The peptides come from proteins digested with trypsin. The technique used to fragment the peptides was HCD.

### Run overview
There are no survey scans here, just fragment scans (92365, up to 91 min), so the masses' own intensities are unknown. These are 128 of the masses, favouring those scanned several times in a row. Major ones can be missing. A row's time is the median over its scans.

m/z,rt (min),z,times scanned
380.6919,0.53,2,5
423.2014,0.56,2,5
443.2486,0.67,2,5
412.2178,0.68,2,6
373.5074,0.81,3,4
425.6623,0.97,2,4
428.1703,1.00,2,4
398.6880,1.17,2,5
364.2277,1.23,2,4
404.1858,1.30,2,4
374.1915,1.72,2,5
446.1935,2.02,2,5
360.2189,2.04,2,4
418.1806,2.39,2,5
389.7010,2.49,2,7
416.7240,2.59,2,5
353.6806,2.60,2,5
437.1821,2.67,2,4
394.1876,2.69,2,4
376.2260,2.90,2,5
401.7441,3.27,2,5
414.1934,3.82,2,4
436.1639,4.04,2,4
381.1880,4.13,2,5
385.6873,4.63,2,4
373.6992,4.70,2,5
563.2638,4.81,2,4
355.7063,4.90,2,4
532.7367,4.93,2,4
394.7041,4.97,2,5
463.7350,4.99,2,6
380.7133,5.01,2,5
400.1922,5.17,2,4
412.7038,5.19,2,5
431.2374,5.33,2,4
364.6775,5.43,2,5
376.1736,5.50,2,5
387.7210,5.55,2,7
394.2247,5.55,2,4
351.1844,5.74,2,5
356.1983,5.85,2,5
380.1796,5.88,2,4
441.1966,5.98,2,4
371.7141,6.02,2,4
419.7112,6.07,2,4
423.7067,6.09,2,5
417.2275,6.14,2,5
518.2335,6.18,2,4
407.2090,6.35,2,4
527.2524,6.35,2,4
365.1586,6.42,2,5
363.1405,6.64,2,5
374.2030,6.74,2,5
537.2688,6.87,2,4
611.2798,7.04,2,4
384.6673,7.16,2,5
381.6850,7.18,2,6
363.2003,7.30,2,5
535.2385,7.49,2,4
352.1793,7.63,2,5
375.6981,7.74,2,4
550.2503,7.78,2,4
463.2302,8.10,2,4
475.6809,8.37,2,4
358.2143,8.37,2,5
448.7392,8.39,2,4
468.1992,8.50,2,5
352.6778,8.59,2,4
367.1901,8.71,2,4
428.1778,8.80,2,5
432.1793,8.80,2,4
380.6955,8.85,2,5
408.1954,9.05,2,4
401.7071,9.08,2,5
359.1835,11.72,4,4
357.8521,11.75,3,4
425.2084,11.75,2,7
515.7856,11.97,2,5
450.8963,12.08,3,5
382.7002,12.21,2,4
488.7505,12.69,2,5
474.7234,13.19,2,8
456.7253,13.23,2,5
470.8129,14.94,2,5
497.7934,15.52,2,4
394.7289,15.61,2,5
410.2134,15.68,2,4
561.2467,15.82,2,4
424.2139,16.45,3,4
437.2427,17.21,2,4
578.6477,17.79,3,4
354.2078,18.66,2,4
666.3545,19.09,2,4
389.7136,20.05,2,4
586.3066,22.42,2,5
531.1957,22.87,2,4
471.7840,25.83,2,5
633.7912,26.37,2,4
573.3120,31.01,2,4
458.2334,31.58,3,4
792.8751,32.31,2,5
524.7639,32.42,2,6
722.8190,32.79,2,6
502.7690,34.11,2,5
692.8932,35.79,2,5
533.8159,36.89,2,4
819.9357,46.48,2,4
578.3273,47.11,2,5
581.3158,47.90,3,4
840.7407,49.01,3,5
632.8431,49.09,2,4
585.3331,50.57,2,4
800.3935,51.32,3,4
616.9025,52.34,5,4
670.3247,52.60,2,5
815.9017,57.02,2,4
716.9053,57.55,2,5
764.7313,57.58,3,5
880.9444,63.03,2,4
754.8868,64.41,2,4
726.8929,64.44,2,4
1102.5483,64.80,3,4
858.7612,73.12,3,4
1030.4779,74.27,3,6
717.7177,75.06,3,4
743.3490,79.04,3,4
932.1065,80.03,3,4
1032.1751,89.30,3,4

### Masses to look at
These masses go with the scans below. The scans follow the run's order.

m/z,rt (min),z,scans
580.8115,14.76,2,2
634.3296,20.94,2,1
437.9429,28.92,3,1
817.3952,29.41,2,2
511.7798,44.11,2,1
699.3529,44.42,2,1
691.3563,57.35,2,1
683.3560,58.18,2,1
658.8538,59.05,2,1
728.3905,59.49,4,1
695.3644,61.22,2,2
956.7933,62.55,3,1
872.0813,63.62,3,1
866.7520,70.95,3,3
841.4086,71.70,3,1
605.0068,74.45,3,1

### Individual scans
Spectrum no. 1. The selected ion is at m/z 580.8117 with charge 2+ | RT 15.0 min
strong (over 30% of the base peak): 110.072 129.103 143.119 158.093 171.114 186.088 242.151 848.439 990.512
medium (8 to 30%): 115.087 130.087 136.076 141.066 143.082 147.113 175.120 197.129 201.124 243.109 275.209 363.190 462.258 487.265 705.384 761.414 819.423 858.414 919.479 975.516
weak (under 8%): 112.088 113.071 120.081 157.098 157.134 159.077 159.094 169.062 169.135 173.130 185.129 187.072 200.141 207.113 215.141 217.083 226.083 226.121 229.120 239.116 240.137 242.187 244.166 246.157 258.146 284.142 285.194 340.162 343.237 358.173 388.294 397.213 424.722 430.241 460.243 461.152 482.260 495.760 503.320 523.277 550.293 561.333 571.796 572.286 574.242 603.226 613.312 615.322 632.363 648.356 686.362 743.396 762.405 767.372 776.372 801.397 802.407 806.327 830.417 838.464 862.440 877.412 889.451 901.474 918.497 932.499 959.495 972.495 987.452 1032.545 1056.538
Peaks accounted for: 147.113: y1 | 275.209: y2 | 388.294: y3 | 503.320: y4 | 632.363: y5 | 761.414: y6 | 848.439: y7 | 424.722: y7^2+ | 919.479: y8 | 460.243: y8^2+ | 990.512: y9 | 495.760: y9^2+ | 171.114: b2 | 242.151: b3 | 129.103: y1-18 | 130.087: y1-17 | 743.396: y6-18 | 901.474: y8-18 | 972.495: y9-18 | 143.119: a2 | 115.087: AA-28 internal | 141.066: AS-18 internal | 143.082: AA internal | 157.134: LA-28 internal | 159.077: AS internal | 185.129: LA internal | 201.124: DL-28 internal | 217.083: SE internal | 229.120: DL internal | 242.187: LK internal | 461.152: SEED internal
Plausible peptides:
1. GLAASEEDLKK	0.99
Probably co-isolated: NAGVNGSVVSEK, 2+, precursor 580.80. Ions: 186.088: b2 | 243.109: b3 | 363.190: y3 | 462.258: y4 | 648.356: y6 | 705.384: y7 | 819.423: y8 | 918.497: y9 | 975.516: y10

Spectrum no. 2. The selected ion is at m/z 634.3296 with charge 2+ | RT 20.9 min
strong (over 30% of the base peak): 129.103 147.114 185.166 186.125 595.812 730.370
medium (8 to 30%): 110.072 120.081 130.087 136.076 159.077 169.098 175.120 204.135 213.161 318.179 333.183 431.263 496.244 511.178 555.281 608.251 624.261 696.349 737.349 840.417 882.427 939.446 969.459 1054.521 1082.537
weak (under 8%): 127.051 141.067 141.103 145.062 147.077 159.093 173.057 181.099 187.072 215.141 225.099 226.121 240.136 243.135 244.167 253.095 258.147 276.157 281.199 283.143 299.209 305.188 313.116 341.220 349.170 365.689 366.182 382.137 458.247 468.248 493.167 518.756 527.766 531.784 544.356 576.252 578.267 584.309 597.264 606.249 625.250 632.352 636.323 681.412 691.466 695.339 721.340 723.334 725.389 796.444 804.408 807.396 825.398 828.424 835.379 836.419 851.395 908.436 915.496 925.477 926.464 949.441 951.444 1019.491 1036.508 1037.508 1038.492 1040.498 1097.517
Peaks accounted for: 147.114: y1 | 305.188: y3 | 468.248: y4 | 555.281: y5 | 725.389: y7 | 840.417: y8 | 969.459: y9 | 1082.537: y10 | 186.125: b2 | 299.209: b3 | 129.103: y1-18 | 130.087: y1-17 | 951.444: y9-18 | 169.098: b2-17 | 281.199: b3-18 | 136.076: Y immonium
Plausible peptides:
1. GKLEDAVSYGTK	0.99

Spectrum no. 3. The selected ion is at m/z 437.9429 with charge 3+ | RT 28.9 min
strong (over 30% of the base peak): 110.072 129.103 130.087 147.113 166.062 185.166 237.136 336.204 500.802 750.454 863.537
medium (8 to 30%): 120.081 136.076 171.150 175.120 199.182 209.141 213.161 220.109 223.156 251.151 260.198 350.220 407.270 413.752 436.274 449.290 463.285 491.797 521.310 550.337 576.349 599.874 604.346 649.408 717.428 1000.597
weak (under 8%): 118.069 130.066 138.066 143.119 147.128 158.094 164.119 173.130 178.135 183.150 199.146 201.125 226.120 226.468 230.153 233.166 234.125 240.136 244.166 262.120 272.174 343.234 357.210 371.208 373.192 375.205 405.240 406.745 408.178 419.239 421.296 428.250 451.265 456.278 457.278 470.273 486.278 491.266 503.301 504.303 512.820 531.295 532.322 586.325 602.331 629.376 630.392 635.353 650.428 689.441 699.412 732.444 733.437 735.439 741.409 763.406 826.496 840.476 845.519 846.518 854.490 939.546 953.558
Peaks accounted for: 147.113: y1 | 260.198: y2 | 407.270: y3 | 521.310: y4 | 649.408: y5 | 750.454: y6 | 863.537: y7 | 1000.597: y8 | 500.802: y8^2+ | 550.337: y9^2+ | 599.874: y10^2+ | 213.161: b2 | 449.290: b4 | 129.103: y1-18 | 130.087: y1-17 | 503.301: y4-18 | 732.444: y6-18 | 846.518: y7-17 | 491.797: y8-18^2+ | 185.166: a2 | 421.296: a4 | 171.150: VV-28 internal | 199.146: VV internal | 209.141: VH-28 internal | 223.156: HI-28 internal | 230.153: TK internal | 234.125: NF-28 internal | 237.136: VH internal | 251.151: HI internal | 262.120: NF internal | 336.204: VVH internal | 343.234: ITK internal | 350.220: VHI internal | 375.205: NFL internal | 451.265: VHIT internal | 457.278: ITKN internal | 491.266: TKNF internal | 110.072: H immonium | 120.081: F immonium
Plausible peptides:
1. LVVHITKNFLK	0.99

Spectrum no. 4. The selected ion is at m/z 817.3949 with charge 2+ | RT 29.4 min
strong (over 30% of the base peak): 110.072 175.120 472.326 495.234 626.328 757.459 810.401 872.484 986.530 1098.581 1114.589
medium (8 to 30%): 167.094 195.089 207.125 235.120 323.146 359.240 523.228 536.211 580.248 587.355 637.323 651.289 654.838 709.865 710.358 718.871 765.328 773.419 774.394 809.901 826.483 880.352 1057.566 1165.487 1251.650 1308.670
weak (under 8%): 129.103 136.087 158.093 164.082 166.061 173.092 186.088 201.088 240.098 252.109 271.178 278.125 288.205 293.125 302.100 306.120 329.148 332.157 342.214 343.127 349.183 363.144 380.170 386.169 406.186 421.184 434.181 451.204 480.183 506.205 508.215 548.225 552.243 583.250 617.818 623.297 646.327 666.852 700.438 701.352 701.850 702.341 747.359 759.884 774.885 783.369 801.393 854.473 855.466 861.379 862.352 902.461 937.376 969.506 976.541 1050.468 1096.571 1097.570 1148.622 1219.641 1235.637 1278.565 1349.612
Peaks accounted for: 175.120: y1 | 349.183: y3 | 773.419: y7 | 902.461: y8 | 1098.581: y10 | 1235.637: y11 | 666.852: y12^2+ | 759.884: y14^2+ | 302.100: b3 | 536.211: b5 | 861.379: b8 | 158.093: y1-17 | 332.157: y3-17 | 508.215: a5 | 110.072: H immonium
Plausible peptides:
1. DGEPHPVEPVIDSSR	0.90

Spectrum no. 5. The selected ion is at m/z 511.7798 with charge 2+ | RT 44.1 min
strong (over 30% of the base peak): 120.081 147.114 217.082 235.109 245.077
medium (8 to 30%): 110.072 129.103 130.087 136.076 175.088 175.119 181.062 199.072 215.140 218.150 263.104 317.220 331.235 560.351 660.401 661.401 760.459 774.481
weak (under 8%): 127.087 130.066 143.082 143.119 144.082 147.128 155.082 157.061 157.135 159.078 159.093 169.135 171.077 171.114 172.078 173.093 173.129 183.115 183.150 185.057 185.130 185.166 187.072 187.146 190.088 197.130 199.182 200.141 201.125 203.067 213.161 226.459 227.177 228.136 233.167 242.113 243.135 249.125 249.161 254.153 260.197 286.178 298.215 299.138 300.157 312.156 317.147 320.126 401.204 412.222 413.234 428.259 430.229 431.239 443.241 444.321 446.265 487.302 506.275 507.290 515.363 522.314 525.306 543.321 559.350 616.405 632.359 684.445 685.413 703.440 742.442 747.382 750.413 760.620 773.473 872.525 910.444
Peaks accounted for: 147.114: y1 | 218.150: y2 | 331.235: y3 | 444.321: y4 | 515.363: y5 | 616.405: y6 | 703.440: y7 | 760.459: y8 | 263.104: b2 | 320.126: b3 | 129.103: y1-18 | 130.087: y1-17 | 200.141: y2-18 | 201.125: y2-17 | 235.109: a2 | 286.178: TAL internal | 298.215: ALL internal | 317.147: GSTA internal | 120.081: F immonium
Plausible peptides:
1. DFGSTALLAK	0.99

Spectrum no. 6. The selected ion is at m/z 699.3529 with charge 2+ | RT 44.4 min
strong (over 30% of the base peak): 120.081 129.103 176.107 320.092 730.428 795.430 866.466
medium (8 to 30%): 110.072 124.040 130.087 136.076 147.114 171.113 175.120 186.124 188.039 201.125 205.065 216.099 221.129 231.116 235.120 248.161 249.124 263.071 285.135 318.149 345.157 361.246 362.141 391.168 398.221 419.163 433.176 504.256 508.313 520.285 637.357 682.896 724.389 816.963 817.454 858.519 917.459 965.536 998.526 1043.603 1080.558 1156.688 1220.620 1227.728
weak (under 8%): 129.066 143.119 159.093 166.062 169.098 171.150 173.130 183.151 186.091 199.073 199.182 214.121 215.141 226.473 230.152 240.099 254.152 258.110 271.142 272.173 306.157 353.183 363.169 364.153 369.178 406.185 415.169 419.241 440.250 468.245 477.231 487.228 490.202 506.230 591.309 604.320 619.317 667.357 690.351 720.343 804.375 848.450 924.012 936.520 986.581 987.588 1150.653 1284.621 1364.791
Peaks accounted for: 147.114: y1 | 248.161: y2 | 361.246: y3 | 508.313: y4 | 637.357: y5 | 724.389: y6 | 795.430: y7 | 398.221: y7^2+ | 866.466: y8 | 965.536: y9 | 1080.558: y10 | 1284.621: y12 | 171.113: b2 | 318.149: b3 | 433.176: b4 | 129.103: y1-18 | 130.087: y1-17 | 230.152: y2-18 | 848.450: y8-18 | 1220.620: y12-64 | 254.152: b3-64 | 369.178: b4-64 | 415.169: b4-18 | 468.245: b5-64 | 143.119: a2 | 667.357: parent-64^2+ | 690.351: parent-18^2+ | 320.092: GM[Oxidation]D internal | 362.141: M[Oxidation]DV internal | 364.153: SEF internal | 419.163: GM[Oxidation]DV internal | 120.081: F immonium
Plausible peptides:
1. IGM[Oxidation]DVAASEFLTK	0.99

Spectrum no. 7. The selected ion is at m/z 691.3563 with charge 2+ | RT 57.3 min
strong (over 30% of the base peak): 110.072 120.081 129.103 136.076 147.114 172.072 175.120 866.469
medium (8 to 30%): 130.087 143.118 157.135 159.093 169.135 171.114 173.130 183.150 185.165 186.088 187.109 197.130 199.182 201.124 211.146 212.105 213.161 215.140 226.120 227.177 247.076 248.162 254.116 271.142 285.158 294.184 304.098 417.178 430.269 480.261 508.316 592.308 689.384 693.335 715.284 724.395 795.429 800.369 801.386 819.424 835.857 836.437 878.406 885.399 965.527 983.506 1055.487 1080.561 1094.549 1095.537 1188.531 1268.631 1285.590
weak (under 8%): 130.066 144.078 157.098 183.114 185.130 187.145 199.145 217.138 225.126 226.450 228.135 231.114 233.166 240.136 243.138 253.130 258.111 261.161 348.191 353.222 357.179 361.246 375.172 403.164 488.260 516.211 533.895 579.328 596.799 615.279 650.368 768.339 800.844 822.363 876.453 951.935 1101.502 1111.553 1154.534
Compared with scan 6, this peptide measures about 15.99 Da lighter. The peaks in common include that scan's y2, y3, y4, y6, y7, y8, y9 and y10. Moved by the same mass: that scan's b4 to 417.178, y12 to 1268.631.
Peaks accounted for: 147.114: y1 | 248.162: y2 | 361.246: y3 | 508.316: y4 | 724.395: y6 | 795.429: y7 | 866.469: y8 | 965.527: y9 | 1080.561: y10 | 1268.631: y12 | 171.114: b2 | 417.178: b4 | 129.103: y1-18 | 130.087: y1-17 | 143.118: a2 | 304.098: GMD internal | 357.179: DVAA internal | 403.164: GMDV internal | 120.081: F immonium
Plausible peptides:
1. IGMDVAASEFLTK	0.99

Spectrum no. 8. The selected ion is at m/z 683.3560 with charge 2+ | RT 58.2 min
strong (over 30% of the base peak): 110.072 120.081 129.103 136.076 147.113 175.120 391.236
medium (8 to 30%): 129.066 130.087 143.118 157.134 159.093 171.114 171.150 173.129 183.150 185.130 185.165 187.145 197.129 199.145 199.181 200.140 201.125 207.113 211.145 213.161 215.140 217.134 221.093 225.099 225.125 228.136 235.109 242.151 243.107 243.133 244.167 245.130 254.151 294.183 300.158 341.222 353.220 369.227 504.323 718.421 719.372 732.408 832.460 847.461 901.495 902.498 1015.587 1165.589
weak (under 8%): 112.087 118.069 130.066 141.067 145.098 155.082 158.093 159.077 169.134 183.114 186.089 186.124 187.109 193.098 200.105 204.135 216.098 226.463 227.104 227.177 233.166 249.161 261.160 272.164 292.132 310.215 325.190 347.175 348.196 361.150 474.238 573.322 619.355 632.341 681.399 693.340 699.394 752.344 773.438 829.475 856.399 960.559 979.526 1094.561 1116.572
Peaks accounted for: 147.113: y1 | 294.183: y2 | 391.236: y3 | 504.323: y4 | 619.355: y5 | 718.421: y6 | 847.461: y7 | 960.559: y8 | 573.322: y10^2+ | 221.093: b2 | 292.132: b3 | 129.103: y1-18 | 130.087: y1-17 | 193.098: a2 | 120.081: F immonium | 136.076: Y immonium
Plausible peptides:
1. YGANLEVDIPFK	0.99

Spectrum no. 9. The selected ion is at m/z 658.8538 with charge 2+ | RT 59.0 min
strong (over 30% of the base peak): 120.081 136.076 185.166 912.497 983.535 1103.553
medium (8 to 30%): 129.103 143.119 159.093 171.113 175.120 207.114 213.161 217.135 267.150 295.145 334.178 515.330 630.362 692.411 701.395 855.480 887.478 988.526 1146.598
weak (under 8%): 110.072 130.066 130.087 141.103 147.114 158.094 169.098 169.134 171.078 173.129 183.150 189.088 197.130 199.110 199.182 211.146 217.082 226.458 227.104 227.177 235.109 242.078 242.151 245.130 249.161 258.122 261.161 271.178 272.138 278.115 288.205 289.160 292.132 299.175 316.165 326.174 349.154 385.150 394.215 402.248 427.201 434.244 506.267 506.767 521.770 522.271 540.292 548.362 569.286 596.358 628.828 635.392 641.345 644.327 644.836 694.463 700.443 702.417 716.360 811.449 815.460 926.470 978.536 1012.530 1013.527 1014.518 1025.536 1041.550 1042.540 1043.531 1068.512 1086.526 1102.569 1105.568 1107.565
Peaks accounted for: 175.120: y1 | 288.205: y2 | 548.362: y4 | 635.392: y5 | 692.411: y6 | 855.480: y7 | 912.497: y8 | 983.535: y9 | 1146.598: y10 | 171.113: b2 | 334.178: b3 | 158.094: y1-17 | 271.178: y2-17 | 316.165: b3-18 | 143.119: a2 | 199.182: LL-28 internal | 207.114: YA-28 internal | 227.177: LL internal | 235.109: YA internal | 261.161: FL internal | 278.115: GYG internal | 292.132: YAG internal | 349.154: AGYG internal | 120.081: F immonium | 136.076: Y immonium
Plausible peptides:
1. GLYAGYGSFLLR	0.99

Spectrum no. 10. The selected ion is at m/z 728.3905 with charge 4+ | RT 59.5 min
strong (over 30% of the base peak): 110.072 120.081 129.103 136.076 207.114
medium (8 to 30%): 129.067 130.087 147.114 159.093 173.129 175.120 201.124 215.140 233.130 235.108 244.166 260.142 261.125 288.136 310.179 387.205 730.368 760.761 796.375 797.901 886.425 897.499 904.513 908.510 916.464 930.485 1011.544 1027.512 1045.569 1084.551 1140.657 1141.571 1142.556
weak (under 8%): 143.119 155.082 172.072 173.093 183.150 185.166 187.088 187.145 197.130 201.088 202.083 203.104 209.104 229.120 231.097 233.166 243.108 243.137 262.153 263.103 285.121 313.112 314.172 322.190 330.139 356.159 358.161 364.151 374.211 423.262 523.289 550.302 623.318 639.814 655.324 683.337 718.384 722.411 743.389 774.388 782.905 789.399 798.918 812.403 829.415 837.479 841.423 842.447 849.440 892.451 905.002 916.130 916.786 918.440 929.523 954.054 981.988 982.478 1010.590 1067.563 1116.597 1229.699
Peaks accounted for: 147.114: y1 | 310.179: y2 | 423.262: y3 | 837.479: y7 | 908.510: y8 | 1045.569: y9 | 523.289: y9^2+ | 1116.597: y10 | 1229.699: y11 | 904.513: y16^2+ | 954.054: y17^2+ | 1010.590: y18^2+ | 1140.657: y20^2+ | 760.761: y20^3+ | 129.067: b2 | 243.108: b3 | 330.139: b4 | 841.423: b16^2+ | 129.103: y1-18 | 130.087: y1-17 | 550.302: y10-17^2+ | 313.112: b4-17 | 314.172: VVD internal | 322.190: LAH internal | 374.211: PYI internal | 110.072: H immonium | 136.076: Y immonium
Plausible peptides:
1. AGNSATEPYIVTHNLLLAHATVVDIYK	0.99

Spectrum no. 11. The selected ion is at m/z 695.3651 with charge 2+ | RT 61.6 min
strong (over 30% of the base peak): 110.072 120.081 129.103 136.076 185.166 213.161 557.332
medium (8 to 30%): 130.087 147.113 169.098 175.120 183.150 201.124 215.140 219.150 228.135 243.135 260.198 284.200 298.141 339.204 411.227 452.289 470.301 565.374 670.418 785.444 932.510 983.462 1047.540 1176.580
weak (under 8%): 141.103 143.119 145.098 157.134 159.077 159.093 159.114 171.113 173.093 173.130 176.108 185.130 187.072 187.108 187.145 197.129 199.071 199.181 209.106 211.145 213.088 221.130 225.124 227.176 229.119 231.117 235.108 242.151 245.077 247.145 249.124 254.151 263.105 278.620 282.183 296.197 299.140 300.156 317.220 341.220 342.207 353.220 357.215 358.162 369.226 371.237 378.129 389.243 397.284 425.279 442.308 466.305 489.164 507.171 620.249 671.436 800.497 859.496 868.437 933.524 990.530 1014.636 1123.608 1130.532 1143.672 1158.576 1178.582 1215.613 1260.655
Peaks accounted for: 147.113: y1 | 260.198: y2 | 389.243: y3 | 557.332: y5 | 670.418: y6 | 785.444: y7 | 932.510: y8 | 1047.540: y9 | 1176.580: y10 | 213.161: b2 | 342.207: b3 | 129.103: y1-18 | 130.087: y1-17 | 1158.576: y10-18 | 185.166: a2 | 282.183: IPA internal | 298.141: PAE internal | 358.162: LED internal | 378.129: DFD internal | 411.227: IPAE internal | 507.171: EDFD internal | 120.081: F immonium
Plausible peptides:
1. VLEDFDIPAELK via the M+1 peak	0.90

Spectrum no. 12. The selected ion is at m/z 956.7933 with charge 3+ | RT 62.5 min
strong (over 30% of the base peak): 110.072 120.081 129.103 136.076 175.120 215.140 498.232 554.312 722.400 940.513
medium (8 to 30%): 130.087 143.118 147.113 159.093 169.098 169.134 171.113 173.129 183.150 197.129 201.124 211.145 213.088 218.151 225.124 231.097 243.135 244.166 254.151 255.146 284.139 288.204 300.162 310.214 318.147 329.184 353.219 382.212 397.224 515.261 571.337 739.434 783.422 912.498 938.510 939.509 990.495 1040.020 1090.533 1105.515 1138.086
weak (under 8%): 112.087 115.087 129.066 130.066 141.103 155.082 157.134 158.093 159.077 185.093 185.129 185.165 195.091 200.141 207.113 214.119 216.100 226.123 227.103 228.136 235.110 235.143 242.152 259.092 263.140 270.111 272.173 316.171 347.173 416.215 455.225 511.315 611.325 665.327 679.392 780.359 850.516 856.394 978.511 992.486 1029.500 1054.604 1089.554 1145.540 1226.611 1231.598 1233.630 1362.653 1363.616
Peaks accounted for: 147.113: y1 | 218.151: y2 | 665.327: y6 | 780.359: y7 | 990.495: y9 | 1105.515: y10 | 1233.630: y11 | 1362.653: y12 | 1040.020: y20^2+ | 1089.554: y21^2+ | 1138.086: y22^2+ | 235.110: b2 | 129.103: y1-18 | 130.087: y1-17 | 200.141: y2-18 | 201.124: y2-17 | 318.147: b3-18 | 1231.598: b23-17^2+ | 207.113: a2 | 120.081: F immonium
Plausible peptides:
1. FSTEEPVGGAISTMVEKDPIDQFGDAK	0.90

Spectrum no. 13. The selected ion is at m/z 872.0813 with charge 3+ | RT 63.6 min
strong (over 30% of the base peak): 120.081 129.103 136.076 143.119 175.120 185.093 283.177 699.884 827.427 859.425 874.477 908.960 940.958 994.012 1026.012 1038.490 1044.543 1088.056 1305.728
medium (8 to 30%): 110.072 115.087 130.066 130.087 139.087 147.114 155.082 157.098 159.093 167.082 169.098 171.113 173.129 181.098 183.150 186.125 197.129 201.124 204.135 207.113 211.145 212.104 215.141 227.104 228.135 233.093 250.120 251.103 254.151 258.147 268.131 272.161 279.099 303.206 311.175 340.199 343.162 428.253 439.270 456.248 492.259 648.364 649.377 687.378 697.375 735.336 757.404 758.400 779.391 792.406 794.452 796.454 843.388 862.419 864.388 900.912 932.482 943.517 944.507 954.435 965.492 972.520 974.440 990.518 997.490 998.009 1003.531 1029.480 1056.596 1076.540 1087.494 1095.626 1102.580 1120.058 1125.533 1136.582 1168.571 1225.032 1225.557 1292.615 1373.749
Peaks accounted for: 175.120: y1 | 492.259: y4 | 648.364: y5 | 699.884: y11^2+ | 757.404: y12^2+ | 859.425: y14^2+ | 940.958: y15^2+ | 997.490: y16^2+ | 1026.012: y17^2+ | 1076.540: y18^2+ | 1120.058: y19^2+ | 1168.571: y20^2+ | 779.391: y20^3+ | 279.099: b2 | 954.435: b9 | 972.520: y8-17 | 827.427: y14-64^2+ | 908.960: y15-64^2+ | 994.012: y17-64^2+ | 1044.543: y18-64^2+ | 1088.056: y19-64^2+ | 1136.582: y20-64^2+ | 251.103: a2 | 272.161: TGI internal | 343.162: PSTG internal | 456.248: PSTGI internal | 120.081: F immonium | 136.076: Y immonium
Plausible peptides:
1. YDPSTGIYGM[Oxidation]DFYVVLERPGYR	0.99
Probably co-isolated: VGPGKPLFDAIFQAVGK, 2+, precursor 872.50. Ions: 147.114: y1 | 157.098: b2 | 204.135: y2 | 254.151: b3 | 303.206: y3 | 311.175: b4 | 439.270: b5 | 1095.626: b11 | 1305.728: y12

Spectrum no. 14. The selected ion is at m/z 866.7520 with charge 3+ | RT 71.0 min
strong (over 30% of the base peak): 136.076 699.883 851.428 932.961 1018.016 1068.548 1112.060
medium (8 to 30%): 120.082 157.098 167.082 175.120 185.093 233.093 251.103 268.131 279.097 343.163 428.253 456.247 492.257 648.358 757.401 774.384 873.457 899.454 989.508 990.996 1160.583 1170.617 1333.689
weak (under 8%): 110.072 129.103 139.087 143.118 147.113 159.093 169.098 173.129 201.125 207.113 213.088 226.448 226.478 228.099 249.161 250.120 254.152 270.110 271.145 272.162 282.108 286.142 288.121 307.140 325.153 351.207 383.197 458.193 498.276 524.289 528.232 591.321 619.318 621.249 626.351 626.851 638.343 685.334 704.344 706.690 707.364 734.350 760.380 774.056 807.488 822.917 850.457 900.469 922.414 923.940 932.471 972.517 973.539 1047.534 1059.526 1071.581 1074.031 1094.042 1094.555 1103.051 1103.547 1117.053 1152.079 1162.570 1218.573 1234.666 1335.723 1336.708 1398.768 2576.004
Relative to scan 13, the neutral mass is about 15.99 Da lighter. Shared peaks include scan 13's b2, y1, y4, y5, y11^2+ and y12^2+. Shifted by that mass, divided by the ion's charge: scan 13's y14^2+ to 851.428, y15^2+ to 932.961, y16^2+ to 989.508, y17^2+ to 1018.016, y18^2+ to 1068.548.
Peaks accounted for: 175.120: y1 | 492.257: y4 | 648.358: y5 | 626.351: y10^2+ | 1398.768: y11 | 699.883: y11^2+ | 757.401: y12^2+ | 822.917: y13^2+ | 851.428: y14^2+ | 932.961: y15^2+ | 989.508: y16^2+ | 1018.016: y17^2+ | 1068.548: y18^2+ | 1112.060: y19^2+ | 1160.583: y20^2+ | 774.056: y20^3+ | 279.097: b2 | 621.249: b6 | 734.350: b7 | 760.380: y6-17 | 873.457: y7-17 | 972.517: y8-17 | 1071.581: y9-17 | 1234.666: y10-17 | 923.940: y15-18^2+ | 1059.526: y18-18^2+ | 1103.051: y19-18^2+ | 1103.547: y19-17^2+ | 1152.079: y20-17^2+ | 251.103: a2 | 157.098: PS-28 internal | 167.082: PS-18 internal | 185.093: PS internal | 213.088: DP internal | 254.152: TGI-18 internal | 268.131: PST-18 internal | 272.162: TGI internal | 286.142: PST internal | 343.163: PSTG internal | 456.247: PSTGI internal | 120.082: F immonium | 136.076: Y immonium | 626.851: y10^2+ isotope | 774.384: y20^3+ isotope
Plausible peptides:
1. YDPSTGIYGMDFYVVLERPGYR	0.99
Probably co-isolated: EASIYTGITIAEYFR, 2+, precursor 867.45. Ions: 288.121: b3 | 685.334: y5 | 1170.617: y10 | 1333.689: y11

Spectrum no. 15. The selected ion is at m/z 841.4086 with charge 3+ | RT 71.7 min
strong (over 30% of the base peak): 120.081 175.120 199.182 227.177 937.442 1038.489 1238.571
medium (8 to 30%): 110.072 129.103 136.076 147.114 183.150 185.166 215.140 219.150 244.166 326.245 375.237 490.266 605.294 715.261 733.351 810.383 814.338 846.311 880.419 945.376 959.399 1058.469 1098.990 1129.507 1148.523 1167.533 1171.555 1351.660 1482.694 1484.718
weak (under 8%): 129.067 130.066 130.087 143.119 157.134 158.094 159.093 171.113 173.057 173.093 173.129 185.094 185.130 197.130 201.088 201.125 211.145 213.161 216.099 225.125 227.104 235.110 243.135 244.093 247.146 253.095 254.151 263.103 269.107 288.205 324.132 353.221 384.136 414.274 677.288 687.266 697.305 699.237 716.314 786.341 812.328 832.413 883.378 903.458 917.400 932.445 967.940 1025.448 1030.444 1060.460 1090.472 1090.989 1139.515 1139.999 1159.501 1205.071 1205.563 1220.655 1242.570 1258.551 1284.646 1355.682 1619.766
Peaks accounted for: 175.120: y1 | 288.205: y2 | 375.237: y3 | 490.266: y4 | 605.294: y5 | 733.351: y6 | 880.419: y7 | 937.442: y8 | 1038.489: y9 | 1167.533: y10 | 1238.571: y11 | 1351.660: y12 | 1482.694: y13 | 1619.766: y14 | 810.383: y14^2+ | 967.940: y17^2+ | 1025.448: y18^2+ | 1098.990: y19^2+ | 1148.523: y20^2+ | 1205.071: y21^2+ | 227.177: b2 | 326.245: b3 | 903.458: b8 | 1171.555: b10 | 1284.646: b11 | 1355.682: b12 | 1484.718: b13 | 158.094: y1-17 | 1090.472: y19-17^2+ | 1139.515: y20-18^2+ | 1139.999: y20-17^2+ | 199.182: a2 | 157.134: LA-28 internal | 173.093: EA-28 internal | 173.129: SI-28 internal | 185.130: LA internal | 185.166: LV-28 internal | 201.088: EA internal | 201.125: SI internal | 213.161: LV internal | 216.099: QD-28 internal | 219.150: VF-28 internal | 235.110: FD-28 internal | 244.093: QD internal | 247.146: VF internal | 253.095: DH internal | 263.103: FD internal | 269.107: HM internal | 324.132: ADH internal | 384.136: DHM internal | 110.072: H immonium | 120.081: F immonium | 1205.563: y21^2+ isotope
Plausible peptides:
1. ILVFDEADHMLAETGFQDDSIR	0.90

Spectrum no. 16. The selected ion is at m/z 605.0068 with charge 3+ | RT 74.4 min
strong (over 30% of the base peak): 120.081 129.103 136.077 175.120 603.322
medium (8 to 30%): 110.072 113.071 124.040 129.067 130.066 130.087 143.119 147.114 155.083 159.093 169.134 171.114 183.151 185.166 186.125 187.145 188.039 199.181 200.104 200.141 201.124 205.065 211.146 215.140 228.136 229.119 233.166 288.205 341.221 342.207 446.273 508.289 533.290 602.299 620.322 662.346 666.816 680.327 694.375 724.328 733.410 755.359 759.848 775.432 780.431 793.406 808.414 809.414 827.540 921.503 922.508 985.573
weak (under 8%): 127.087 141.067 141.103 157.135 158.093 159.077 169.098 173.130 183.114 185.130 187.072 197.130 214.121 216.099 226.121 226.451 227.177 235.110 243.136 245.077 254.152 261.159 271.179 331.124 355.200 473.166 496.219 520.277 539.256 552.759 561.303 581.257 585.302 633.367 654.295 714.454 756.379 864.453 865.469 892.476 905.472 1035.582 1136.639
Peaks accounted for: 175.120: y1 | 288.205: y2 | 446.273: y4 | 561.303: y5 | 662.346: y6 | 775.432: y7 | 985.573: y9 | 171.114: b2 | 158.093: y1-17 | 271.179: y2-17 | 143.119: a2
Plausible peptides:
1. GLLTDNTLPLLTDSALR	0.90

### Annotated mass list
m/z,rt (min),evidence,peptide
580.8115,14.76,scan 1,GLAASEEDLKK
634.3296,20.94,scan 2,GKLEDAVSYGTK
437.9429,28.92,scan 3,LVVHITKNFLK
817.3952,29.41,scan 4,DGEPHPVEPVIDSSR
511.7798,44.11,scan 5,DFGSTALLAK
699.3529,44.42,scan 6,IGM[Oxidation]DVAASEFLTK
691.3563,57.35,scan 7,IGMDVAASEFLTK
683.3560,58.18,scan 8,YGANLEVDIPFK
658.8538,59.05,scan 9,GLYAGYGSFLLR
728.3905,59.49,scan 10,AGNSATEPYIVTHNLLLAHATVVDIYK
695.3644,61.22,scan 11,VLEDFDIPAELK via the M+1 peak
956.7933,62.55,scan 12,FSTEEPVGGAISTMVEKDPIDQFGDAK
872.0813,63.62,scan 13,YDPSTGIYGM[Oxidation]DFYVVLERPGYR
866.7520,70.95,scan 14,YDPSTGIYGMDFYVVLERPGYR
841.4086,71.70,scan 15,ILVFDEADHMLAETGFQDDSIR
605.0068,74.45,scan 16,GLLTDNTLPLLTDSALR